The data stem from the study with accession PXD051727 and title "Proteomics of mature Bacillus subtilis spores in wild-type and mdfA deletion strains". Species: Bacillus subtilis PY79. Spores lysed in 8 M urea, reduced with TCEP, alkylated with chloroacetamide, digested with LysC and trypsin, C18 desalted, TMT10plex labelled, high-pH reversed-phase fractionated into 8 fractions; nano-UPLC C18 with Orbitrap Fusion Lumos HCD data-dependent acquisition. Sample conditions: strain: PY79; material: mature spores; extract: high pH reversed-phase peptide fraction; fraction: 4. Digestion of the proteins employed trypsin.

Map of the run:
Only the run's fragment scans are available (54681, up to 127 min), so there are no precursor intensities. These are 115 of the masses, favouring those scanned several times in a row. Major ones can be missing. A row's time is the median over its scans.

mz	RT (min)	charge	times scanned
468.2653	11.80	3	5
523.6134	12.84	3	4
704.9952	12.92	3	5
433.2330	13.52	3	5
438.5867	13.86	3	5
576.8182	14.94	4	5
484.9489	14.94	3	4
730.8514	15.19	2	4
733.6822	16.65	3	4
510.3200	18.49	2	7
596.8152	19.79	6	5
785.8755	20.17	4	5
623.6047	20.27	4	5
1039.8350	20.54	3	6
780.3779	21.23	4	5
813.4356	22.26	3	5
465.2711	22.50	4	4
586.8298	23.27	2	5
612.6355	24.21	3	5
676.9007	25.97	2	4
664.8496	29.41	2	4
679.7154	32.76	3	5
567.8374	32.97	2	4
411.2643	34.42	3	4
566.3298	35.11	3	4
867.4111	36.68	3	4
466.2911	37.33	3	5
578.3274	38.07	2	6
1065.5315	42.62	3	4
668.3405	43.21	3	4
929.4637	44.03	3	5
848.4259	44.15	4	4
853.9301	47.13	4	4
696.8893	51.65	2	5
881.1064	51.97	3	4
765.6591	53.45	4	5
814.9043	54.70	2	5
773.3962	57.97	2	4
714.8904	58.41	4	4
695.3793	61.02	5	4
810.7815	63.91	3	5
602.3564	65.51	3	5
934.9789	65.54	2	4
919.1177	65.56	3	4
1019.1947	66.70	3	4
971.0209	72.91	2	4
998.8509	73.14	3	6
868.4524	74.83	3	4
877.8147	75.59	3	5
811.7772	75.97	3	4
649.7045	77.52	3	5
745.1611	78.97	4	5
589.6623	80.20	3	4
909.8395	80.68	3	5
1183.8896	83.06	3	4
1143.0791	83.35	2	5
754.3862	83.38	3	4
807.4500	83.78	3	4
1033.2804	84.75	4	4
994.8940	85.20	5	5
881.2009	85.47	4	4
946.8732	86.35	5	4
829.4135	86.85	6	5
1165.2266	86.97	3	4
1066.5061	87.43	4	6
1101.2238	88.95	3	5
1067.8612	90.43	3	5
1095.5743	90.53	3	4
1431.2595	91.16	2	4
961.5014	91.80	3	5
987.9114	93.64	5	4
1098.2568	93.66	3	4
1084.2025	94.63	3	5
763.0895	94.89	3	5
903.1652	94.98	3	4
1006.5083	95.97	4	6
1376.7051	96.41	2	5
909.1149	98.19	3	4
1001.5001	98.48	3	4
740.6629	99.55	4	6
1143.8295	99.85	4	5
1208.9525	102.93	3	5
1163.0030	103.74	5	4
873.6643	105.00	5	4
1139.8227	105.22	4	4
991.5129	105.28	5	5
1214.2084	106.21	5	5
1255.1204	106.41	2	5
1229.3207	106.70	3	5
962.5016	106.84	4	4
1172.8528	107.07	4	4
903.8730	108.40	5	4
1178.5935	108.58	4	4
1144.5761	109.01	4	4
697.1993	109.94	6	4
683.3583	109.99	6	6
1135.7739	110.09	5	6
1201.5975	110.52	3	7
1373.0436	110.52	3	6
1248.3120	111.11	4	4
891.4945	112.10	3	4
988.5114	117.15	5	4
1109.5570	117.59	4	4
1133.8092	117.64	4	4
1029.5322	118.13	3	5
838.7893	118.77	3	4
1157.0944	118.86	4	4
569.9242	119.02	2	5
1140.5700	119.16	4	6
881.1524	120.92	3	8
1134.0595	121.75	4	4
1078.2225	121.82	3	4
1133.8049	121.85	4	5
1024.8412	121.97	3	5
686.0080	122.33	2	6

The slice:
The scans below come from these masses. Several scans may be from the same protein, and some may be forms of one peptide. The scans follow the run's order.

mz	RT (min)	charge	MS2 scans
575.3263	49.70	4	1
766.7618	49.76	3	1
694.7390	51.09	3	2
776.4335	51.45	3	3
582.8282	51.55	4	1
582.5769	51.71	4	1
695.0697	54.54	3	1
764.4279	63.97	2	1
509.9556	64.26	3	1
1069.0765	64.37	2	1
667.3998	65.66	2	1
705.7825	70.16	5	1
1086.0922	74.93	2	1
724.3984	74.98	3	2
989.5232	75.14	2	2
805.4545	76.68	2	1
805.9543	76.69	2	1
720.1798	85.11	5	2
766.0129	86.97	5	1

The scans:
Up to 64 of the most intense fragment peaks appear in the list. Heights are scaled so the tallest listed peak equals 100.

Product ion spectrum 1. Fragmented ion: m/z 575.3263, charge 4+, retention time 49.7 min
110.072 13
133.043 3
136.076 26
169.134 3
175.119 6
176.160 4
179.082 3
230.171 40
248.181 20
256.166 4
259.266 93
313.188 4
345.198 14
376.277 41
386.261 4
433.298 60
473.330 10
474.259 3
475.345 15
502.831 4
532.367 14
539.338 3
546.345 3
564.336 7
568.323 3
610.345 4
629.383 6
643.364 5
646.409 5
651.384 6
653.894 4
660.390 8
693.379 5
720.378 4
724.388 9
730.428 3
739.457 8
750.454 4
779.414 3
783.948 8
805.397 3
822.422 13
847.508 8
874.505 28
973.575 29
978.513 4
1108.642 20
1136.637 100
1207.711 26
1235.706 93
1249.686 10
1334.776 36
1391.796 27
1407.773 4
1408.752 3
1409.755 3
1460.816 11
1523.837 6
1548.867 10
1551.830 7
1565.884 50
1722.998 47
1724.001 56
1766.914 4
Explained peaks:
| m/z | ion |
|---|---|
| 376.277 | y1 +K[TMT6plex] |
| 433.298 | y2 +G |
| 532.367 | y3 +V |
| 646.409 | y4 +N |
| 345.198 | b1 +[TMT6plex]-N[Deamidated] |
| 874.505 | b4 +GK[TMT6plex]D |
| 973.575 | b5 +V |
| 1136.637 | b6 +Y |
| 1235.706 | b7 +V |
| 1334.776 | b8 +V |
| 1391.796 | b9 +G |
| 1551.830 | b10 +C[Carbamidomethyl] |
| 1766.914 | b12 +TN |
| 629.383 | y4-NH3 |
| 730.428 | y5-NH3 |
| 1108.642 | a6 |
| 1207.711 | a7 |
| 1523.837 | a10 |
| 256.166 | int. VVG |
| 133.043 | immonium C(cam) |
| 136.076 | immonium Y |
| 230.171 | intact tag |
Best hit: [TMT6plex]-N[Deamidated]GK[TMT6plex]DVYVVGC[Carbamidomethyl]TNVGK[TMT6plex]
Estimated confidence: firm, 99%
Other contenders: nothing close
From: Uncharacterized protein YqeH (yqeH, P54453)

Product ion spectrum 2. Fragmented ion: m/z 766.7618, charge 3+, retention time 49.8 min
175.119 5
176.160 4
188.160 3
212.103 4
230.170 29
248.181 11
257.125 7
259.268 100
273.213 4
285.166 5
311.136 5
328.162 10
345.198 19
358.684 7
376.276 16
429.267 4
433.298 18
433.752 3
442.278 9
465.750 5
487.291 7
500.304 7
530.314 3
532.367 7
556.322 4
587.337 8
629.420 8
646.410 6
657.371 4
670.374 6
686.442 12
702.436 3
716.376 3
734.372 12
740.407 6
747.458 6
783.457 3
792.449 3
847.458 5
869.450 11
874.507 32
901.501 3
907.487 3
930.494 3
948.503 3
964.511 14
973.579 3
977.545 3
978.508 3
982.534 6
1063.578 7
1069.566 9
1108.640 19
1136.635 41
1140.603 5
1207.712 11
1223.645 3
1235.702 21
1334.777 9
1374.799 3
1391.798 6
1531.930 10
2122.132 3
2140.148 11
The same neutral mass as scan 1, in a different charge state and at about the same time. Recurring here: scan 1's b6, b7, b8, b9, y1, y2, y3 and y4.
Explained peaks:
| m/z | ion |
|---|---|
| 376.276 | y1 +K[TMT6plex] |
| 433.298 | y2 +G |
| 532.367 | y3 +V |
| 646.410 | y4 +N |
| 747.458 | y5 +T |
| 907.487 | y6 +C[Carbamidomethyl] |
| 964.511 | y7 +G |
| 1063.578 | y8 +V |
| 977.545 | y14 2+ |
| 345.198 | b1 +[TMT6plex]-N[Deamidated] |
| 874.507 | b4 +GK[TMT6plex]D |
| 973.579 | b5 +V |
| 487.291 | b5 2+ |
| 1136.635 | b6 +Y |
| 1235.702 | b7 +V |
| 1334.777 | b8 +V |
| 1391.798 | b9 +G |
| 1108.640 | a6 |
| 1207.712 | a7 |
| 530.314 | int. GK[TMT6plex]D |
| 230.170 | intact tag |
Best hit: [TMT6plex]-N[Deamidated]GK[TMT6plex]DVYVVGC[Carbamidomethyl]TNVGK[TMT6plex]
Estimated confidence: firm, 99%
Other contenders: nothing close
From: Uncharacterized protein YqeH (yqeH, P54453)

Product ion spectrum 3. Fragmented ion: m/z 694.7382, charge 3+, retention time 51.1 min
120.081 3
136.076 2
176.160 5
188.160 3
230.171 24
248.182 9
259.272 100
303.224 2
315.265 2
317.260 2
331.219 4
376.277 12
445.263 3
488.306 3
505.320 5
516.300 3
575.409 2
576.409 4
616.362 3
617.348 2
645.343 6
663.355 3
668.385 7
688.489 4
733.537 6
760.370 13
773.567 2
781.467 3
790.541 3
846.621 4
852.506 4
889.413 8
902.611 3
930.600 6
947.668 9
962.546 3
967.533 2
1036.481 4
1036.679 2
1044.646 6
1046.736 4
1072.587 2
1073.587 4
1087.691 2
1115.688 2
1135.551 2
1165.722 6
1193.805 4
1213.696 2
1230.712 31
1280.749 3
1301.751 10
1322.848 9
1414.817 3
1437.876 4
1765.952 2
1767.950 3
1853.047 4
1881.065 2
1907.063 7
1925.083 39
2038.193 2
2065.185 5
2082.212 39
Explained peaks:
| m/z | ion |
|---|---|
| 376.277 | y1 +K[TMT6plex] |
| 505.320 | y2 +E |
| 668.385 | y3 +Y |
| 781.467 | y4 +L |
| 852.506 | y5 +A |
| 967.533 | y6 +D |
| 331.219 | b1 +[TMT6plex]-T |
| 930.600 | b4 +K[TMT6plex]LE |
| 1044.646 | b5 +N |
| 1115.688 | b6 +A |
| 1230.712 | b7 +D |
| 1301.751 | b8 +A |
| 1213.696 | b7-NH3 |
| 303.224 | a1 |
| 773.567 | a3 |
| 902.611 | a4 |
| 1087.691 | a6 |
| 2082.212 | prec |
| 136.076 | immonium Y |
| 230.171 | intact tag |
Best hit: [TMT6plex]-TK[TMT6plex]LENADALYEK[TMT6plex]
Estimated confidence: firm, 99%
Other contenders: nothing close
From: Uncharacterized protein YqeH (yqeH, P54453)

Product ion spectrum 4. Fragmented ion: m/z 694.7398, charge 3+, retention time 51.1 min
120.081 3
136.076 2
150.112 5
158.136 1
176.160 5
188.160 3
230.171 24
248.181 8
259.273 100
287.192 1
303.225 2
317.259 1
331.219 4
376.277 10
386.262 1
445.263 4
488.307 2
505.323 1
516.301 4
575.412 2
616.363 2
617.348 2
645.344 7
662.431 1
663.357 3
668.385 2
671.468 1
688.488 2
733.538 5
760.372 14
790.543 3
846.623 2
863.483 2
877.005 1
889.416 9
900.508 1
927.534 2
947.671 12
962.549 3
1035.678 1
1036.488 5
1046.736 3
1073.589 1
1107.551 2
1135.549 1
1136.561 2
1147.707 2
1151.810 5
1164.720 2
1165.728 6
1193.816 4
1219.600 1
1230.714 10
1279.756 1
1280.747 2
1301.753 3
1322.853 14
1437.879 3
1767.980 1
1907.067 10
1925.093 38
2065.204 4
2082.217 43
Same precursor as scan 3 and at about the same time. Shared peaks include scan 3's b1, b7, b8, y1, y2 and y3.
Explained peaks:
| m/z | ion |
|---|---|
| 376.277 | y1 +K[TMT6plex] |
| 505.323 | y2 +E |
| 668.385 | y3 +Y |
| 331.219 | b1 +[TMT6plex]-T |
| 1230.714 | b7 |
| 1301.753 | b8 +A |
| 303.225 | a1 |
| 2082.217 | prec |
| 136.076 | immonium Y |
| 230.171 | intact tag |
Best hit: [TMT6plex]-TK[TMT6plex]LENADALYEK[TMT6plex]
Estimated confidence: good, 90%
Other contenders: nothing close
From: Uncharacterized protein YqeH (yqeH, P54453)
Looks chimeric with: [TMT6plex]-TNAENEFVTIK[TMT6plex]K[TMT6plex], 3+, precursor 694.41. Ions: b2 445.263, b3 516.301, b4 645.344, y2 733.538, y3 846.623, y4 947.671, y5 1046.736, y6 1193.816, y7 1322.853

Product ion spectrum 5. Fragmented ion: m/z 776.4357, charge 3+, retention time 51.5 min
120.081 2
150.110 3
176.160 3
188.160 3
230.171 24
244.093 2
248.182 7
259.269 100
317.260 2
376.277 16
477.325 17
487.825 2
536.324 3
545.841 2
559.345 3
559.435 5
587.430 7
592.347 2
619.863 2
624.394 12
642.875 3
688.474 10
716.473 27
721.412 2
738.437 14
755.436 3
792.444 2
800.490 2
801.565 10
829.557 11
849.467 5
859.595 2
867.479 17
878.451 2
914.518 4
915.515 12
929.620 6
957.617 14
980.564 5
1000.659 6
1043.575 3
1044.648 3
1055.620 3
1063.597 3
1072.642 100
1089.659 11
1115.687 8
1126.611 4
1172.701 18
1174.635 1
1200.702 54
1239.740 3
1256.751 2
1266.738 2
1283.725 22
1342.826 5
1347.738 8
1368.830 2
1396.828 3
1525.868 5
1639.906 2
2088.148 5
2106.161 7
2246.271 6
Explained peaks:
| m/z | ion |
|---|---|
| 376.277 | y1 +K[TMT6plex] |
| 477.325 | y2 +T |
| 624.394 | y3 +F |
| 738.437 | y4 +N |
| 867.479 | y5 +E |
| 980.564 | y6 +I |
| 587.430 | b1 +[TMT6plex]-K[TMT6plex] |
| 716.473 | b2 +E |
| 829.557 | b3 +I |
| 957.617 | b4 +Q |
| 1072.642 | b5 +D |
| 1200.702 | b6 +Q |
| 1347.738 | b7 +M[Oxidation] |
| 721.412 | y4-NH3 |
| 849.467 | y5-H2O |
| 1063.597 | y7-CH4SO |
| 1055.620 | b5-NH3 |
| 592.347 | b6-NH3 2+ |
| 1396.828 | b8-CH4SO |
| 1525.868 | b9-CH4SO |
| 1639.906 | b10-CH4SO |
| 559.435 | a1 |
| 688.474 | a2 |
| 801.565 | a3 |
| 929.620 | a4 |
| 1044.648 | a5 |
| 1172.701 | a6 |
| 244.093 | int. QD |
| 120.081 | immonium F |
| 230.171 | intact tag |
Best hit: [TMT6plex]-K[TMT6plex]EIQDQM[Oxidation]IENFTK[TMT6plex]
Estimated confidence: firm, 99%
Other contenders: nothing close
From: Catalase X (katX, P94377)

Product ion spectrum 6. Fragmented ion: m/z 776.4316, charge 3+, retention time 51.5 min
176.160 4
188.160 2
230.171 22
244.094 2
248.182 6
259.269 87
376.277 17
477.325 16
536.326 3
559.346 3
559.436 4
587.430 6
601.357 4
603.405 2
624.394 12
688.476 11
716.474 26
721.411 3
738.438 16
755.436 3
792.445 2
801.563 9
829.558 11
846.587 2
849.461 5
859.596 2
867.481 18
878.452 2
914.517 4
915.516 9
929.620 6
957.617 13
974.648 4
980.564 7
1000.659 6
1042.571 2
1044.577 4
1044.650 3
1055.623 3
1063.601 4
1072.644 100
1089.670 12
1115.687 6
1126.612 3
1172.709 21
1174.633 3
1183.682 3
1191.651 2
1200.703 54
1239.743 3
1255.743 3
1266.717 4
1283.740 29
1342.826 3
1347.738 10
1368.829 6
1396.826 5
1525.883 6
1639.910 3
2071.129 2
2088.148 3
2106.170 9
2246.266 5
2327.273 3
The same precursor as scan 5 and at about the same time. The peaks in common include that scan's b6, b7, y1, y2, y3, y4, y5 and y6.
Explained peaks:
| m/z | ion |
|---|---|
| 376.277 | y1 +K[TMT6plex] |
| 477.325 | y2 +T |
| 624.394 | y3 +F |
| 738.438 | y4 +N |
| 867.481 | y5 +E |
| 980.564 | y6 +I |
| 587.430 | b1 +[TMT6plex]-K[TMT6plex] |
| 716.474 | b2 +E |
| 829.558 | b3 +I |
| 957.617 | b4 +Q |
| 1072.644 | b5 +D |
| 1200.703 | b6 +Q |
| 1347.738 | b7 +M[Oxidation] |
| 721.411 | y4-NH3 |
| 1063.601 | y7-CH4SO |
| 1055.623 | b5-NH3 |
| 1183.682 | b6-NH3 |
| 1283.740 | b7-CH4SO |
| 1396.826 | b8-CH4SO |
| 1639.910 | b10-CH4SO |
| 559.436 | a1 |
| 688.476 | a2 |
| 801.563 | a3 |
| 929.620 | a4 |
| 1044.650 | a5 |
| 1172.709 | a6 |
| 244.094 | int. QD |
| 230.171 | intact tag |
Best hit: [TMT6plex]-K[TMT6plex]EIQDQM[Oxidation]IENFTK[TMT6plex]
Estimated confidence: firm, 99%
Other contenders: nothing close
From: Catalase X (katX, P94377)

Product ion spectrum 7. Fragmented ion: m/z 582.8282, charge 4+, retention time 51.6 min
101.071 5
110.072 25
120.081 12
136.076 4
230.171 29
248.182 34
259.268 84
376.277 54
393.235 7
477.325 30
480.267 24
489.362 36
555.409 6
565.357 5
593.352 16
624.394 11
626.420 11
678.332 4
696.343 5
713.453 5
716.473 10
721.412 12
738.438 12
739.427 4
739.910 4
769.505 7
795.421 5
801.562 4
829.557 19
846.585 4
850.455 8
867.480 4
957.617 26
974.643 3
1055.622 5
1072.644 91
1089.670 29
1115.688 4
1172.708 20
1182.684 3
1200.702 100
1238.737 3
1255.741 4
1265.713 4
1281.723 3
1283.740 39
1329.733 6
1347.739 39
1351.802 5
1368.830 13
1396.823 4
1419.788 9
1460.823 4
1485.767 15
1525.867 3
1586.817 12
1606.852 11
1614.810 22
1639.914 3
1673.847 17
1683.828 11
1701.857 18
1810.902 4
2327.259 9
Explained peaks:
| m/z | ion |
|---|---|
| 376.277 | y1 +K[TMT6plex] |
| 477.325 | y2 +T |
| 624.394 | y3 +F |
| 738.438 | y4 +N |
| 867.480 | y5 +E |
| 716.473 | b2 +[TMT6plex]-K[TMT6plex]E |
| 829.557 | b3 +I |
| 957.617 | b4 +Q |
| 1072.644 | b5 +D |
| 1200.702 | b6 +Q |
| 1347.739 | b7 +M[Oxidation] |
| 1460.823 | b8 +I |
| 721.412 | y4-NH3 |
| 850.455 | y5-NH3 |
| 1055.622 | b5-NH3 |
| 1182.684 | b6-H2O |
| 1283.740 | b7-CH4SO |
| 1329.733 | b7-H2O |
| 1396.823 | b8-CH4SO |
| 1525.867 | b9-CH4SO |
| 1639.914 | b10-CH4SO |
| 801.562 | a3 |
| 1172.708 | a6 |
| 101.071 | immonium Q |
| 120.081 | immonium F |
| 230.171 | intact tag |
Best hit: [TMT6plex]-K[TMT6plex]EIQDQM[Oxidation]IENFTK[TMT6plex] isolated at M+1
Estimated confidence: firm, 99%
Other contenders: nothing close
From: Catalase X (katX, P94377)

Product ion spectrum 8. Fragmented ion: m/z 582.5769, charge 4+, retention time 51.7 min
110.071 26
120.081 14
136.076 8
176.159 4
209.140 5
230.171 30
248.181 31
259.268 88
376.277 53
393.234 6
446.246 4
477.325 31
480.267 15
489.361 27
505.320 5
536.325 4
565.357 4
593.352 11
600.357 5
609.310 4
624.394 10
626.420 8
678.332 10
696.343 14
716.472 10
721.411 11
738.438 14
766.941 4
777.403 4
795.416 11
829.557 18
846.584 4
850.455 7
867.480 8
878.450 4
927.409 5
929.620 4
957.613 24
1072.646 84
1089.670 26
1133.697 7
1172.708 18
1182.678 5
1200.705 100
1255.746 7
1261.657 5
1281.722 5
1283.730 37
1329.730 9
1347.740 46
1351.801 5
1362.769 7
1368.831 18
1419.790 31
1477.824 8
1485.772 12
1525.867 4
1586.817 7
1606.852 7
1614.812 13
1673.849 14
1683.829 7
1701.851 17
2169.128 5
The same neutral mass as scan 6, at another charge and at about the same time. Shared peaks include scan 6's b5, b6, b7, y1, y2, y3, y4 and y5.
Explained peaks:
| m/z | ion |
|---|---|
| 376.277 | y1 +K[TMT6plex] |
| 477.325 | y2 +T |
| 624.394 | y3 +F |
| 738.438 | y4 +N |
| 867.480 | y5 +E |
| 716.472 | b2 +[TMT6plex]-K[TMT6plex]E |
| 829.557 | b3 +I |
| 957.613 | b4 +Q |
| 1072.646 | b5 +D |
| 1200.705 | b6 +Q |
| 1347.740 | b7 +M[Oxidation] |
| 721.411 | y4-NH3 |
| 850.455 | y5-NH3 |
| 1329.730 | b7-H2O |
| 1525.867 | b9-CH4SO |
| 929.620 | a4 |
| 1172.708 | a6 |
| 120.081 | immonium F |
| 230.171 | intact tag |
Best hit: [TMT6plex]-K[TMT6plex]EIQDQM[Oxidation]IENFTK[TMT6plex]
Estimated confidence: firm, 99%
Other contenders: nothing close
From: Catalase X (katX, P94377)

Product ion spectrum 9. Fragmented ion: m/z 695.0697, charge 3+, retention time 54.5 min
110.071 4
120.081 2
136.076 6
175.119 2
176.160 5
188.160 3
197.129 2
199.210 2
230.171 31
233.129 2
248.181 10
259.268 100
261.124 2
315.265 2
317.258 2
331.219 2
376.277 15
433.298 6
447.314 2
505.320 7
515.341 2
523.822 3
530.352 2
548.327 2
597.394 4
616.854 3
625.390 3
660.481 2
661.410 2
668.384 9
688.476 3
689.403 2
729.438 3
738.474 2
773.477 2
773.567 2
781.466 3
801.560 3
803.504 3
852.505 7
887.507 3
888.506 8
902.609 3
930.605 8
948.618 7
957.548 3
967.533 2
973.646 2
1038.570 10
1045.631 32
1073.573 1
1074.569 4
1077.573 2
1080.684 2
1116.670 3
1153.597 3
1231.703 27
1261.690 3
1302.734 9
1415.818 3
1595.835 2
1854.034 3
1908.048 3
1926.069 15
Against scan 4, this peptide measures about 0.99 Da heavier. Recurring here: that scan's b1, y1, y2 and y3. Shifted by that mass: that scan's b7 to 1231.703, b8 to 1302.734.
Explained peaks:
| m/z | ion |
|---|---|
| 376.277 | y1 +K[TMT6plex] |
| 505.320 | y2 +E |
| 668.384 | y3 +Y |
| 781.466 | y4 +L |
| 852.505 | y5 +A |
| 967.533 | y6 +D |
| 1038.570 | y7 +A |
| 1153.597 | y8 +N[Deamidated] |
| 331.219 | b1 +[TMT6plex]-T |
| 688.476 | b2 +K[TMT6plex] |
| 801.560 | b3 +L |
| 930.605 | b4 +E |
| 1045.631 | b5 +N[Deamidated] |
| 1116.670 | b6 +A |
| 1231.703 | b7 +D |
| 1302.734 | b8 +A |
| 1415.818 | b9 +L |
| 660.481 | a2 |
| 773.567 | a3 |
| 902.609 | a4 |
| 136.076 | immonium Y |
| 230.171 | intact tag |
Best hit: [TMT6plex]-TK[TMT6plex]LEN[Deamidated]ADALYEK[TMT6plex]
Estimated confidence: firm, 99%
Other contenders: nothing close
From: Uncharacterized protein YqeH (yqeH, P54453)

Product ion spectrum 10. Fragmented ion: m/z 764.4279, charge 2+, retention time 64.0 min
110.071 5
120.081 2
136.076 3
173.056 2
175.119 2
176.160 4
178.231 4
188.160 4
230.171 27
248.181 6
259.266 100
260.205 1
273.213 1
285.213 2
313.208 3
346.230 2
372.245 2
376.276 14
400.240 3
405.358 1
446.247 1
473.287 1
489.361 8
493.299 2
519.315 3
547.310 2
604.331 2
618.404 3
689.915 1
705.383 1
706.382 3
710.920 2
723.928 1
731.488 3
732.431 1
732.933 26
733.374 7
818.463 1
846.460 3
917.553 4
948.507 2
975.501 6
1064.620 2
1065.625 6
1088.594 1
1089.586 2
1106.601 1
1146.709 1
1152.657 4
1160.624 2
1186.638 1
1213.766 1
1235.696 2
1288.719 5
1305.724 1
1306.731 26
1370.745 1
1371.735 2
Explained peaks:
| m/z | ion |
|---|---|
| 376.276 | y1 +K[TMT6plex] |
| 489.361 | y2 +L |
| 618.404 | y3 +E |
| 731.488 | y4 +L |
| 917.553 | y6 +GE |
| 1064.620 | y7 +F |
| 400.240 | b2-CH4SO |
| 547.310 | b3-CH4SO |
| 604.331 | b4-CH4SO |
| 733.374 | b5-CH4SO |
| 846.460 | b6-CH4SO |
| 975.501 | b7-CH4SO |
| 732.431 | prec-CH4SO 2+ |
| 120.081 | immonium F |
| 230.171 | intact tag |
Best hit: [TMT6plex]-M[Oxidation]SFGELELK[TMT6plex]
Estimated confidence: good, 90%
Other contenders: nothing close
From: Uncharacterized beta-barrel protein YwiB (ywiB, O07624)

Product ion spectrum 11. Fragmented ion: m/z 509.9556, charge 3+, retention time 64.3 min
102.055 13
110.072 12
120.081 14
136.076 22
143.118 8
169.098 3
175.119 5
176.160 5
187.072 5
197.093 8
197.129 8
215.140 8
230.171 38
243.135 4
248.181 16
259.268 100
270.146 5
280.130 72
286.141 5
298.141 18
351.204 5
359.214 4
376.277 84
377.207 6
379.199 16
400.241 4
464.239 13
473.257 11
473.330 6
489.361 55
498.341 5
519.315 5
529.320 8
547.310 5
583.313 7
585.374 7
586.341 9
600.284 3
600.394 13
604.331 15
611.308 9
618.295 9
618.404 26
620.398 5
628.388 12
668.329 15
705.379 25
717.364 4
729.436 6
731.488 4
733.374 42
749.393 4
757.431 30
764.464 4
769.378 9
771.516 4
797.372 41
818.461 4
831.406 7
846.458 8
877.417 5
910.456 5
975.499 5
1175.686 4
Same neutral mass as scan 10, in a different charge state and at about the same time. Shared peaks include scan 10's y1, y2, y3 and y4.
Explained peaks:
| m/z | ion |
|---|---|
| 376.277 | y1 +K[TMT6plex] |
| 489.361 | y2 +L |
| 618.404 | y3 +E |
| 731.488 | y4 +L |
| 377.207 | b1 +[TMT6plex]-M[Oxidation] |
| 464.239 | b2 +S |
| 611.308 | b3 +F |
| 668.329 | b4 +G |
| 797.372 | b5 +E |
| 910.456 | b6 +L |
| 600.394 | y3-H2O |
| 400.241 | b2-CH4SO |
| 547.310 | b3-CH4SO |
| 604.331 | b4-CH4SO |
| 733.374 | b5-CH4SO |
| 846.458 | b6-CH4SO |
| 975.499 | b7-CH4SO |
| 583.313 | a3 |
| 769.378 | a5 |
| 102.055 | immonium E |
| 120.081 | immonium F |
| 230.171 | intact tag |
Best hit: [TMT6plex]-M[Oxidation]SFGELELK[TMT6plex]
Estimated confidence: firm, 99%
Other contenders: nothing close
From: Uncharacterized beta-barrel protein YwiB (ywiB, O07624)

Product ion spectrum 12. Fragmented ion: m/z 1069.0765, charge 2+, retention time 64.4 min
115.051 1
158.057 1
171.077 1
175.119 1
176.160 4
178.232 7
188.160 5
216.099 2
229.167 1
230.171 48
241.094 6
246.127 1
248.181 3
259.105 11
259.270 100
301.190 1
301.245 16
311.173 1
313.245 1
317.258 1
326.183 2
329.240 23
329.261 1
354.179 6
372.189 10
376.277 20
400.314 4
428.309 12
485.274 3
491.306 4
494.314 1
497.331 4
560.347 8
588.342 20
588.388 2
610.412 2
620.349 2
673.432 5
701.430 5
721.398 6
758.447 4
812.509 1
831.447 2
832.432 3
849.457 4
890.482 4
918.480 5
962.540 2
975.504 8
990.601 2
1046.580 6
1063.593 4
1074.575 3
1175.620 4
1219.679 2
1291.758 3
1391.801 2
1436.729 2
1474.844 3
Explained peaks:
| m/z | ion |
|---|---|
| 376.277 | y1 +K[TMT6plex] |
| 491.306 | y2 +D |
| 620.349 | y3 +E |
| 721.398 | y4 +T |
| 849.457 | y5 +Q |
| 962.540 | y6 +I |
| 1063.593 | y7 +T |
| 1219.679 | y9 +GV |
| 1436.729 | y11 +GC[Carbamidomethyl] |
| 329.240 | b1 +[TMT6plex]-V |
| 428.309 | b2 +V |
| 588.342 | b3 +C[Carbamidomethyl] |
| 701.430 | b4 +I |
| 758.447 | b5 +G |
| 918.480 | b6 +C[Carbamidomethyl] |
| 975.504 | b7 +G |
| 1074.575 | b8 +V |
| 1175.620 | b9 +T |
| 831.447 | y5-H2O |
| 832.432 | y5-NH3 |
| 301.245 | a1 |
| 400.314 | a2 |
| 560.347 | a3 |
| 673.432 | a4 |
| 890.482 | a6 |
| 1046.580 | a8 |
| 230.171 | intact tag |
Best hit: [TMT6plex]-VVC[Carbamidomethyl]IGC[Carbamidomethyl]GVTIQTEDK[TMT6plex]
Estimated confidence: firm, 99%
Other contenders: nothing close
From: Uncharacterized protein YqeH (yqeH, P54453)

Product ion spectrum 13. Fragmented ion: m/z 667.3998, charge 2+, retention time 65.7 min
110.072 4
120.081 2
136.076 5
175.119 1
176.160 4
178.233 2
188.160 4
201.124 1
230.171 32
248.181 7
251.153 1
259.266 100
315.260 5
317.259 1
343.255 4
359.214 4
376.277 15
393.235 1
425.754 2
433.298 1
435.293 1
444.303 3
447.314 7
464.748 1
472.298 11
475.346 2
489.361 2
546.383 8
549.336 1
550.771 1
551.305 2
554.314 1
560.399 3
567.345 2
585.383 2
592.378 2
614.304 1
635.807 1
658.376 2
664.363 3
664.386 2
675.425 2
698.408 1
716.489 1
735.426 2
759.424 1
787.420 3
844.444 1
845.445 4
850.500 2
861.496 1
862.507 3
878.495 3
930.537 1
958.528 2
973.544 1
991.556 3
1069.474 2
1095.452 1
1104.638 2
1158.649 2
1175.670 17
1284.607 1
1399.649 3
Explained peaks:
| m/z | ion |
|---|---|
| 376.277 | y1 +K[TMT6plex] |
| 489.361 | y2 +I |
| 546.383 | y3 +G |
| 675.425 | y4 +E |
| 343.255 | b1 +[TMT6plex]-L |
| 472.298 | b2 +E |
| 658.376 | b3 +W |
| 787.420 | b4 +E |
| 844.444 | b5 +G |
| 315.260 | a1 |
| 444.303 | a2 |
| 759.424 | a4 |
| 230.171 | intact tag |
| 845.445 | b5 isotope |
Best hit: [TMT6plex]-LEWEGIK[TMT6plex] isolated at M+1
Estimated confidence: firm, 99%
Other contenders: nothing close
From: Orotidine 5'-phosphate decarboxylase (pyrF, P25971)

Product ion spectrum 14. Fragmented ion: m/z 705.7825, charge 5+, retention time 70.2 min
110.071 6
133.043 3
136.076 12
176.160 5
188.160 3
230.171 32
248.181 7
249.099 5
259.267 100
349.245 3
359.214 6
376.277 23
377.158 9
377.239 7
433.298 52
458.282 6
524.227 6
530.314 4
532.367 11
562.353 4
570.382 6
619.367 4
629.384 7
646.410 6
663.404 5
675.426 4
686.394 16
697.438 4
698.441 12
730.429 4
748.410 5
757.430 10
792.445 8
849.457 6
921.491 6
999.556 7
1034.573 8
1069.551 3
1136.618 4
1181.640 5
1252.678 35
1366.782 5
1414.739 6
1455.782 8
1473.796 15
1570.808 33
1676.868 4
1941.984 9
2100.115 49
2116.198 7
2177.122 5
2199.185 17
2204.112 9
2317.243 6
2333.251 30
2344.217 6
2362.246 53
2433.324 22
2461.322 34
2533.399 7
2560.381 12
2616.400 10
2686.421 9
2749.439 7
Explained peaks:
| m/z | ion |
|---|---|
| 376.277 | y1 +K[TMT6plex] |
| 433.298 | y2 +G |
| 532.367 | y3 +V |
| 646.410 | y4 +N |
| 359.214 | b1 +[TMT6plex]-E |
| 458.282 | b2 +V |
| 686.394 | b4 +ID |
| 757.430 | b5 +A |
| 999.556 | b7 +IE |
| 1136.618 | b8 +H |
| 1455.782 | b10 +YR |
| 1570.808 | b11 +N[Deamidated] |
| 2100.115 | b14 +GK[TMT6plex]D |
| 2199.185 | b15 +V |
| 2362.246 | b16 +Y |
| 2461.322 | b17 +V |
| 2560.381 | b18 +V |
| 629.384 | y4-NH3 |
| 730.429 | y5-NH3 |
| 2749.439 | y20-H2O |
| 2433.324 | a17 |
| 530.314 | int. N[Deamidated]GK[TMT6plex] |
| 110.071 | immonium H |
| 133.043 | immonium C(cam) |
| 136.076 | immonium Y |
| 230.171 | intact tag |
Best hit: [TMT6plex]-EVIDAIEHYRN[Deamidated]GK[TMT6plex]DVYVVGC[Carbamidomethyl]TNVGK[TMT6plex] isolated at M+1
Estimated confidence: good, 90%
Other contenders: nothing close
From: Uncharacterized protein YqeH (yqeH, P54453)

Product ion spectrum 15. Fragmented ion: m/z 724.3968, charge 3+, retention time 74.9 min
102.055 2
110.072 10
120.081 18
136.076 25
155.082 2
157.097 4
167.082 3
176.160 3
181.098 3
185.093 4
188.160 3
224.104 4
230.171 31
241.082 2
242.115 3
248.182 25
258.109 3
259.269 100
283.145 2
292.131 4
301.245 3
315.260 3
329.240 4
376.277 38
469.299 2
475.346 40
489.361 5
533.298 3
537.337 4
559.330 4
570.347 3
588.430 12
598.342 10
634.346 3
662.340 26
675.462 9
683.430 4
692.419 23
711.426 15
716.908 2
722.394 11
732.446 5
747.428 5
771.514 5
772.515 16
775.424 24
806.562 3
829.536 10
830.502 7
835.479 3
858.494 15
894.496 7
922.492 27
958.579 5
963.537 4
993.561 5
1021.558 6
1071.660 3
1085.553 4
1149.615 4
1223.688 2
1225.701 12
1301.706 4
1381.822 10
Explained peaks:
| m/z | ion |
|---|---|
| 376.277 | y1 +K[TMT6plex] |
| 475.346 | y2 +V |
| 588.430 | y3 +I |
| 675.462 | y4 +S |
| 772.515 | y5 +P |
| 829.536 | y6 +G |
| 958.579 | y7 +E |
| 329.240 | b1 +[TMT6plex]-V |
| 533.298 | b3 +GM[Oxidation] |
| 662.340 | b4 +E |
| 775.424 | b5 +L |
| 922.492 | b6 +F |
| 1085.553 | b7 +Y |
| 469.299 | b3-CH4SO |
| 598.342 | b4-CH4SO |
| 711.426 | b5-CH4SO |
| 858.494 | b6-CH4SO |
| 1021.558 | b7-CH4SO |
| 1149.615 | b8-CH4SO |
| 301.245 | a1 |
| 634.346 | a4 |
| 747.428 | a5 |
| 894.496 | a6 |
| 224.104 | int. GPS-H2O |
| 242.115 | int. GPS |
| 102.055 | immonium E |
| 120.081 | immonium F |
| 136.076 | immonium Y |
| 230.171 | intact tag |
Best hit: [TMT6plex]-VGM[Oxidation]ELFYQEGPSIVK[TMT6plex]
Estimated confidence: firm, 99%
Other contenders: nothing close
From: Orotidine 5'-phosphate decarboxylase (pyrF, P25971)

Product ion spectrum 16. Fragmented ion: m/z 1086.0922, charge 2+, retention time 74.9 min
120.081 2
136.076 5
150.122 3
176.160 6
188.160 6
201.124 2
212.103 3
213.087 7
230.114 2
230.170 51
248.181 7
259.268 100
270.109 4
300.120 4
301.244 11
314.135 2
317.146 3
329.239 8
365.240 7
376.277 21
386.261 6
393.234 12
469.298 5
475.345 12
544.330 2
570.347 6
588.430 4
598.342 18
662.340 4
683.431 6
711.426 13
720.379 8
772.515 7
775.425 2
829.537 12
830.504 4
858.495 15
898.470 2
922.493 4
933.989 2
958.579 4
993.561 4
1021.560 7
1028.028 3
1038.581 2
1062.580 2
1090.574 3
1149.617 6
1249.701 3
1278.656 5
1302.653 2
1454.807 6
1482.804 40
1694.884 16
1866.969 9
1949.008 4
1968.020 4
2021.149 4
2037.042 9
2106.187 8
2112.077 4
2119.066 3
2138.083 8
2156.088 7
Same neutral mass as scan 15, in a different charge state and at about the same time. Recurring here: that scan's b5, b6, y1, y2, y3, y5, y6 and y7.
Explained peaks:
| m/z | ion |
|---|---|
| 376.277 | y1 +K[TMT6plex] |
| 475.345 | y2 +V |
| 588.430 | y3 +I |
| 772.515 | y5 +PS |
| 829.537 | y6 +G |
| 958.579 | y7 +E |
| 1249.701 | y9 +YQ |
| 329.239 | b1 +[TMT6plex]-V |
| 386.261 | b2 +G |
| 662.340 | b4 +M[Oxidation]E |
| 775.425 | b5 +L |
| 922.493 | b6 +F |
| 469.298 | b3-CH4SO |
| 598.342 | b4-CH4SO |
| 711.426 | b5-CH4SO |
| 858.495 | b6-CH4SO |
| 1021.560 | b7-CH4SO |
| 1149.617 | b8-CH4SO |
| 1278.656 | b9-CH4SO |
| 301.244 | a1 |
| 120.081 | immonium F |
| 136.076 | immonium Y |
| 230.170 | intact tag |
Best hit: [TMT6plex]-VGM[Oxidation]ELFYQEGPSIVK[TMT6plex]
Estimated confidence: firm, 99%
Other contenders: nothing close
From: Orotidine 5'-phosphate decarboxylase (pyrF, P25971)

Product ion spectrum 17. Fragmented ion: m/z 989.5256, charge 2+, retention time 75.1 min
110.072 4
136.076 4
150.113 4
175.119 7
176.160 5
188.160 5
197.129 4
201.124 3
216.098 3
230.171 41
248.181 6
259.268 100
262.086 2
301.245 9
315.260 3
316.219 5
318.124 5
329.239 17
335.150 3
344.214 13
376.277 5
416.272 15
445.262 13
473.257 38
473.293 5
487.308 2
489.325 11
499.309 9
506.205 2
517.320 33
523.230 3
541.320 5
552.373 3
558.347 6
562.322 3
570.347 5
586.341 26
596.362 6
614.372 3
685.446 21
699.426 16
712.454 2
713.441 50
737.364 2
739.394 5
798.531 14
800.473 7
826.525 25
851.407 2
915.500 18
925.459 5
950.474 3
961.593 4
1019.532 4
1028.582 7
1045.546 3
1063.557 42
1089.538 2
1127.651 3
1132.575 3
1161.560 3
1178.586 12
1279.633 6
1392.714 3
Explained peaks:
| m/z | ion |
|---|---|
| 175.119 | y1 +R |
| 335.150 | y2 +C[Carbamidomethyl] |
| 523.230 | y4 +ST |
| 737.364 | y6 +TL |
| 851.407 | y7 +N |
| 950.474 | y8 +V |
| 1063.557 | y9 +L |
| 1178.586 | y10 +N[Deamidated] |
| 1279.633 | y11 +T |
| 1392.714 | y12 +I |
| 344.214 | b1 +[TMT6plex]-N |
| 473.257 | b2 +E |
| 586.341 | b3 +L |
| 699.426 | b4 +I |
| 800.473 | b5 +T |
| 915.500 | b6 +N[Deamidated] |
| 1028.582 | b7 +L |
| 1127.651 | b8 +V |
| 318.124 | y2-NH3 |
| 506.205 | y4-NH3 |
| 1045.546 | y9-H2O |
| 1161.560 | y10-NH3 |
| 316.219 | a1 |
| 445.262 | a2 |
| 558.347 | a3 |
| 230.171 | intact tag |
Best hit: [TMT6plex]-NELITN[Deamidated]LVNTLSTC[Carbamidomethyl]R
Estimated confidence: firm, 99%
Other contenders: nothing close
From: Catalase X (katX, P94377)

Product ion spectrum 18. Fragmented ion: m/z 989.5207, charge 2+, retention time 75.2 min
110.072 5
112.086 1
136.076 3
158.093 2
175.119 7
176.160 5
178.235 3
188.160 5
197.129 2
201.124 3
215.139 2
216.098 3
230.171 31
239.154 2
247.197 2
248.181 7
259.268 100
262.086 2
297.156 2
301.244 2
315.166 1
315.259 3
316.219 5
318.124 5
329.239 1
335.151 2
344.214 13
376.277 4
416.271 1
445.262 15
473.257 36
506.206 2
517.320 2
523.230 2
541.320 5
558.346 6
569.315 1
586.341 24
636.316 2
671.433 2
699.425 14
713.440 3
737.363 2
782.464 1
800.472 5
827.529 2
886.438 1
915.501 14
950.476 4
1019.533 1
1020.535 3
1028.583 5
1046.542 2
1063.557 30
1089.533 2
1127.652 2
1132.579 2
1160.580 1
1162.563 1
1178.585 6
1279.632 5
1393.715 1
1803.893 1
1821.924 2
Same precursor as scan 17 and at about the same time. Recurring here: scan 17's y1, y2, y4, y6, y8, y9, y10 and y11.
Explained peaks:
| m/z | ion |
|---|---|
| 175.119 | y1 +R |
| 335.151 | y2 +C[Carbamidomethyl] |
| 523.230 | y4 +ST |
| 636.316 | y5 +L |
| 737.363 | y6 +T |
| 950.476 | y8 +VN |
| 1063.557 | y9 +L |
| 1178.585 | y10 +N[Deamidated] |
| 1279.632 | y11 +T |
| 344.214 | b1 +[TMT6plex]-N |
| 473.257 | b2 +E |
| 586.341 | b3 +L |
| 699.425 | b4 +I |
| 800.472 | b5 +T |
| 915.501 | b6 +N[Deamidated] |
| 1028.583 | b7 +L |
| 1127.652 | b8 +V |
| 158.093 | y1-NH3 |
| 318.124 | y2-NH3 |
| 506.206 | y4-NH3 |
| 1160.580 | y10-H2O |
| 569.315 | b3-NH3 |
| 782.464 | b5-H2O |
| 316.219 | a1 |
| 445.262 | a2 |
| 558.346 | a3 |
| 671.433 | a4 |
| 197.129 | int. IT-H2O |
| 201.124 | int. LS |
| 215.139 | int. IT |
| 216.098 | int. NT |
| 262.086 | int. TC[Carbamidomethyl] |
| 297.156 | int. VNT-H2O |
| 315.166 | int. VNT |
| 112.086 | immonium R-NH3 |
| 230.171 | intact tag |
Best hit: [TMT6plex]-NELITN[Deamidated]LVNTLSTC[Carbamidomethyl]R
Estimated confidence: firm, 99%
Other contenders: nothing close
From: Catalase X (katX, P94377)

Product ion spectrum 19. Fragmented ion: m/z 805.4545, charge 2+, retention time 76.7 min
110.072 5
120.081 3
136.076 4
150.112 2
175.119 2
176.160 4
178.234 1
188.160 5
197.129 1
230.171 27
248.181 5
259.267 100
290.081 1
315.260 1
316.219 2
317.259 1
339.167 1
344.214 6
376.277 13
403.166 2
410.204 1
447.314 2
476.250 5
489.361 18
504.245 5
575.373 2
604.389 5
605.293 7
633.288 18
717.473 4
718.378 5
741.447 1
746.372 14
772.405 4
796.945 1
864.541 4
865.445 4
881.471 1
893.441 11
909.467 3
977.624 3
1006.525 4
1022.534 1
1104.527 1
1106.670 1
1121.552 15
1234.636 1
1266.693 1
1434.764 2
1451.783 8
Explained peaks:
| m/z | ion |
|---|---|
| 376.277 | y1 +K[TMT6plex] |
| 489.361 | y2 +L |
| 604.389 | y3 +D |
| 717.473 | y4 +L |
| 864.541 | y5 +F |
| 977.624 | y6 +L |
| 1106.670 | y7 +E |
| 1266.693 | y8 +C[Carbamidomethyl] |
| 344.214 | b1 +[TMT6plex]-N |
| 504.245 | b2 +C[Carbamidomethyl] |
| 633.288 | b3 +E |
| 746.372 | b4 +L |
| 893.441 | b5 +F |
| 1006.525 | b6 +L |
| 1121.552 | b7 +D |
| 1234.636 | b8 +L |
| 1104.527 | b7-NH3 |
| 316.219 | a1 |
| 476.250 | a2 |
| 605.293 | a3 |
| 718.378 | a4 |
| 865.445 | a5 |
| 796.945 | prec-NH3 2+ |
| 290.081 | int. C[Carbamidomethyl]E |
| 403.166 | int. C[Carbamidomethyl]EL |
| 120.081 | immonium F |
| 230.171 | intact tag |
Best hit: [TMT6plex]-NC[Carbamidomethyl]ELFLDLK[TMT6plex]
Estimated confidence: firm, 99%
Other contenders: nothing close
From: Orotidine 5'-phosphate decarboxylase (pyrF, P25971)

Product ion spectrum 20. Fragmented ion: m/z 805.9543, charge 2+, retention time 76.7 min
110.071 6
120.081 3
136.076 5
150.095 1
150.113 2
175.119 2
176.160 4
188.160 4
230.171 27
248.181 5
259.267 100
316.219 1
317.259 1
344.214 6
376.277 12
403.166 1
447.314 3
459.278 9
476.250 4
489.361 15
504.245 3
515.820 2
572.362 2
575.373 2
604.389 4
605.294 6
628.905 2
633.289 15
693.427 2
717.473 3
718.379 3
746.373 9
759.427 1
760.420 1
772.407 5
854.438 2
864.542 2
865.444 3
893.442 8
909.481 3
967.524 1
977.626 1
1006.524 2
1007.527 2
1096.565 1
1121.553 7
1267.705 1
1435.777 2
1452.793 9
Explained peaks:
| m/z | ion |
|---|---|
| 376.277 | y1 +K[TMT6plex] |
| 489.361 | y2 +L |
| 604.389 | y3 +D |
| 717.473 | y4 +L |
| 864.542 | y5 +F |
| 977.626 | y6 +L |
| 344.214 | b1 +[TMT6plex]-N |
| 504.245 | b2 +C[Carbamidomethyl] |
| 633.289 | b3 +E |
| 746.373 | b4 +L |
| 893.442 | b5 +F |
| 1006.524 | b6 +L |
| 1121.553 | b7 +D |
| 316.219 | a1 |
| 476.250 | a2 |
| 605.294 | a3 |
| 718.379 | a4 |
| 865.444 | a5 |
| 403.166 | int. C[Carbamidomethyl]EL |
| 120.081 | immonium F |
| 230.171 | intact tag |
| 1007.527 | b6 isotope |
Best hit: [TMT6plex]-NC[Carbamidomethyl]ELFLDLK[TMT6plex] isolated at M+1
Estimated confidence: firm, 99%
Other contenders: nothing close
From: Orotidine 5'-phosphate decarboxylase (pyrF, P25971)

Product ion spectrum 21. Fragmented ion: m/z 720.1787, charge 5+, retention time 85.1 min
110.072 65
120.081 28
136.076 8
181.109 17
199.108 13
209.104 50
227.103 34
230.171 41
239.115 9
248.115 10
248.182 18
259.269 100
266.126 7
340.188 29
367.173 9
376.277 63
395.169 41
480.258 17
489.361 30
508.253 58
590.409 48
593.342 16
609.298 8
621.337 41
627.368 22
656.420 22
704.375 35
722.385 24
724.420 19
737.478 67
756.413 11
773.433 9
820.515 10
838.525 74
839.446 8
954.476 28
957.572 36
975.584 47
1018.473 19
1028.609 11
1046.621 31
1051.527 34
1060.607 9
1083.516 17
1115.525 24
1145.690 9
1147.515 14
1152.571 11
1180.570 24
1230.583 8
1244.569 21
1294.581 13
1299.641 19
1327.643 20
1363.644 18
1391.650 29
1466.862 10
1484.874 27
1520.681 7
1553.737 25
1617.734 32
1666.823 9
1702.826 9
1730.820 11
Explained peaks:
| m/z | ion |
|---|---|
| 376.277 | y1 +K[TMT6plex] |
| 489.361 | y2 +I |
| 590.409 | y3 +T |
| 737.478 | y4 +F |
| 838.525 | y5 +T |
| 975.584 | y6 +H |
| 1046.621 | y7 +A |
| 1145.690 | y8 +V |
| 1484.874 | y11 +PEL |
| 209.104 | b2 +HA |
| 266.126 | b3 +G |
| 395.169 | b4 +E |
| 508.253 | b5 +L |
| 621.337 | b6 +L |
| 722.385 | b7 +T |
| 820.515 | y5-H2O |
| 957.572 | y6-H2O |
| 1028.609 | y7-H2O |
| 1466.862 | y11-H2O |
| 248.115 | b3-H2O |
| 704.375 | b7-H2O |
| 181.109 | a2 |
| 367.173 | a4 |
| 480.258 | a5 |
| 593.342 | a6 |
| 199.108 | int. TP |
| 227.103 | int. PE |
| 239.115 | int. HT |
| 340.188 | int. PEL |
| 627.368 | int. PGK[TMT6plex]D |
| 724.420 | int. PPGK[TMT6plex]D |
| 756.413 | int. PGK[TMT6plex]DE |
| 110.072 | immonium H |
| 120.081 | immonium F |
| 230.171 | intact tag |
Best hit: HAGELLTPPGK[TMT6plex]DEM[Oxidation]DEFPELVAHTFTIK[TMT6plex]
Estimated confidence: good, 95%
Other contenders: nothing close
From: Uncharacterized protein YqeH (yqeH, P54453)

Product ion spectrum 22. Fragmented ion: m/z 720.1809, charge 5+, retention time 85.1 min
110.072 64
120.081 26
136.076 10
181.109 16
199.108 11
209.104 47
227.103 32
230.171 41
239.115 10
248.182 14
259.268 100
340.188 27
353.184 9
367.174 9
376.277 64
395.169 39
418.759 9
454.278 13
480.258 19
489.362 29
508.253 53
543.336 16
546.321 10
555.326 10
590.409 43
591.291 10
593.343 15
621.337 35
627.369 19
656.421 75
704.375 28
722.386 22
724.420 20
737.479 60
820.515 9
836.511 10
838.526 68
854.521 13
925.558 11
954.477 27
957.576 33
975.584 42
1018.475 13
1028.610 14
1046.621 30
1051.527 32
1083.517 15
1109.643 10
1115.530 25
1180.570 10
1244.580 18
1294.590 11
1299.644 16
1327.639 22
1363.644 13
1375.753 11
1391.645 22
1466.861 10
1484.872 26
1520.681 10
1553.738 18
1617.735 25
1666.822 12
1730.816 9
The same precursor as scan 21 and at about the same time. The peaks in common include scan 21's y1, y2, y3, y4, y5, y6, y7 and y11.
Explained peaks:
| m/z | ion |
|---|---|
| 376.277 | y1 +K[TMT6plex] |
| 489.362 | y2 +I |
| 590.409 | y3 +T |
| 737.479 | y4 +F |
| 838.526 | y5 +T |
| 975.584 | y6 +H |
| 1046.621 | y7 +A |
| 1484.872 | y11 |
| 209.104 | b2 +HA |
| 395.169 | b4 +GE |
| 508.253 | b5 +L |
| 621.337 | b6 +L |
| 722.386 | b7 +T |
| 820.515 | y5-H2O |
| 957.576 | y6-H2O |
| 1028.610 | y7-H2O |
| 1466.861 | y11-H2O |
| 704.375 | b7-H2O |
| 181.109 | a2 |
| 367.174 | a4 |
| 480.258 | a5 |
| 593.343 | a6 |
| 199.108 | int. TP |
| 227.103 | int. PE |
| 239.115 | int. HT |
| 340.188 | int. PEL |
| 353.184 | int. TPPG |
| 627.369 | int. PGK[TMT6plex]D |
| 724.420 | int. PPGK[TMT6plex]D |
| 110.072 | immonium H |
| 120.081 | immonium F |
| 230.171 | intact tag |
Best hit: HAGELLTPPGK[TMT6plex]DEM[Oxidation]DEFPELVAHTFTIK[TMT6plex]
Estimated confidence: good, 85%
Other contenders: nothing close
From: Uncharacterized protein YqeH (yqeH, P54453)

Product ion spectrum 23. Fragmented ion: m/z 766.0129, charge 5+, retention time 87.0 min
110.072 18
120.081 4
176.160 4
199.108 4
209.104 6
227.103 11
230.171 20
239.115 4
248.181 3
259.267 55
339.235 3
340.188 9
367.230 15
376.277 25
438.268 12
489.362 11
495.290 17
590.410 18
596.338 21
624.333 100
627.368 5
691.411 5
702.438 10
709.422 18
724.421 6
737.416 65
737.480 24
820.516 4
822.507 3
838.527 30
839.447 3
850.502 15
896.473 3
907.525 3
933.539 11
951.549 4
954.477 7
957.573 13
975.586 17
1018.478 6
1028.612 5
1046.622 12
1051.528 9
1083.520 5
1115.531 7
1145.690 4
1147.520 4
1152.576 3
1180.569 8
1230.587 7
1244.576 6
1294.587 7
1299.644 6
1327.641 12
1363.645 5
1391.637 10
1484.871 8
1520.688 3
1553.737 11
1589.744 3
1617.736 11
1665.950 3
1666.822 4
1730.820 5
Against scan 22, the neutral mass is about 229.16 Da heavier. Shared peaks include that scan's y1, y2, y3, y4, y5, y6, y7 and y11. Shifted by that mass: that scan's b2 to 438.268, b4 to 624.333, b5 to 737.416, b6 to 850.502, b7 to 951.549.
Explained peaks:
| m/z | ion |
|---|---|
| 376.277 | y1 +K[TMT6plex] |
| 489.362 | y2 +I |
| 590.410 | y3 +T |
| 737.480 | y4 +F |
| 838.527 | y5 +T |
| 975.586 | y6 +H |
| 1046.622 | y7 +A |
| 1145.690 | y8 +V |
| 1484.871 | y11 +PEL |
| 367.230 | b1 +[TMT6plex]-H |
| 438.268 | b2 +A |
| 495.290 | b3 +G |
| 624.333 | b4 +E |
| 737.416 | b5 +L |
| 850.502 | b6 +L |
| 951.549 | b7 +T |
| 820.516 | y5-H2O |
| 957.573 | y6-H2O |
| 1028.612 | y7-H2O |
| 933.539 | b7-H2O |
| 339.235 | a1 |
| 596.338 | a4 |
| 709.422 | a5 |
| 822.507 | a6 |
| 199.108 | int. TP |
| 209.104 | int. AH |
| 227.103 | int. PE |
| 239.115 | int. HT |
| 340.188 | int. PEL |
| 627.368 | int. PGK[TMT6plex]D |
| 724.421 | int. PPGK[TMT6plex]D |
| 110.072 | immonium H |
| 120.081 | immonium F |
| 230.171 | intact tag |
Best hit: [TMT6plex]-HAGELLTPPGK[TMT6plex]DEM[Oxidation]DEFPELVAHTFTIK[TMT6plex]
Estimated confidence: firm, 98%
Other contenders: nothing close
From: Uncharacterized protein YqeH (yqeH, P54453)

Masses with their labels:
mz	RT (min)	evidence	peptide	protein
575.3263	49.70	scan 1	[TMT6plex]-N[Deamidated]GK[TMT6plex]DVYVVGC[Carbamidomethyl]TNVGK[TMT6plex]	yqeH
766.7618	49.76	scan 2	[TMT6plex]-N[Deamidated]GK[TMT6plex]DVYVVGC[Carbamidomethyl]TNVGK[TMT6plex]	yqeH
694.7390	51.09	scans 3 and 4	[TMT6plex]-TK[TMT6plex]LENADALYEK[TMT6plex]	yqeH
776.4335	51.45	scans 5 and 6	[TMT6plex]-K[TMT6plex]EIQDQM[Oxidation]IENFTK[TMT6plex]	katX
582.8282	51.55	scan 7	[TMT6plex]-K[TMT6plex]EIQDQM[Oxidation]IENFTK[TMT6plex] isolated at M+1	katX
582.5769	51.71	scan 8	[TMT6plex]-K[TMT6plex]EIQDQM[Oxidation]IENFTK[TMT6plex]	katX
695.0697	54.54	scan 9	[TMT6plex]-TK[TMT6plex]LEN[Deamidated]ADALYEK[TMT6plex]	yqeH
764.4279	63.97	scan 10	[TMT6plex]-M[Oxidation]SFGELELK[TMT6plex]	ywiB
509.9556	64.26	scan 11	[TMT6plex]-M[Oxidation]SFGELELK[TMT6plex]	ywiB
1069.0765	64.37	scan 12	[TMT6plex]-VVC[Carbamidomethyl]IGC[Carbamidomethyl]GVTIQTEDK[TMT6plex]	yqeH
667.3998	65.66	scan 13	[TMT6plex]-LEWEGIK[TMT6plex] isolated at M+1	pyrF
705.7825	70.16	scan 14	[TMT6plex]-EVIDAIEHYRN[Deamidated]GK[TMT6plex]DVYVVGC[Carbamidomethyl]TNVGK[TMT6plex] isolated at M+1	yqeH
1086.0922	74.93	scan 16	[TMT6plex]-VGM[Oxidation]ELFYQEGPSIVK[TMT6plex]	pyrF
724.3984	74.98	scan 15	[TMT6plex]-VGM[Oxidation]ELFYQEGPSIVK[TMT6plex]	pyrF
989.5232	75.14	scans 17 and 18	[TMT6plex]-NELITN[Deamidated]LVNTLSTC[Carbamidomethyl]R	katX
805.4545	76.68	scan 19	[TMT6plex]-NC[Carbamidomethyl]ELFLDLK[TMT6plex]	pyrF
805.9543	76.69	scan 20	[TMT6plex]-NC[Carbamidomethyl]ELFLDLK[TMT6plex] isolated at M+1	pyrF
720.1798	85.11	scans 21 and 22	HAGELLTPPGK[TMT6plex]DEM[Oxidation]DEFPELVAHTFTIK[TMT6plex]	yqeH
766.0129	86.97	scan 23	[TMT6plex]-HAGELLTPPGK[TMT6plex]DEM[Oxidation]DEFPELVAHTFTIK[TMT6plex]	yqeH

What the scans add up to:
- Scans 1, 2, 3, 4, 9, 12, 14, 21, 22 and 23: 5 peptides of Uncharacterized protein YqeH (yqeH, P54453). These scans cover residues 4-18, 148-172 and 287-326 of its 366 residues.
- Scans 5, 6, 7, 8, 17 and 18: 2 peptides of Catalase X (katX, P94377). These scans cover residues 473-500 of its 547 residues.
- Scans 13, 15, 16, 19 and 20: 3 peptides of Orotidine 5'-phosphate decarboxylase (pyrF, P25971). These scans cover residues 34-48, 54-62 and 232-238 of its 239 residues.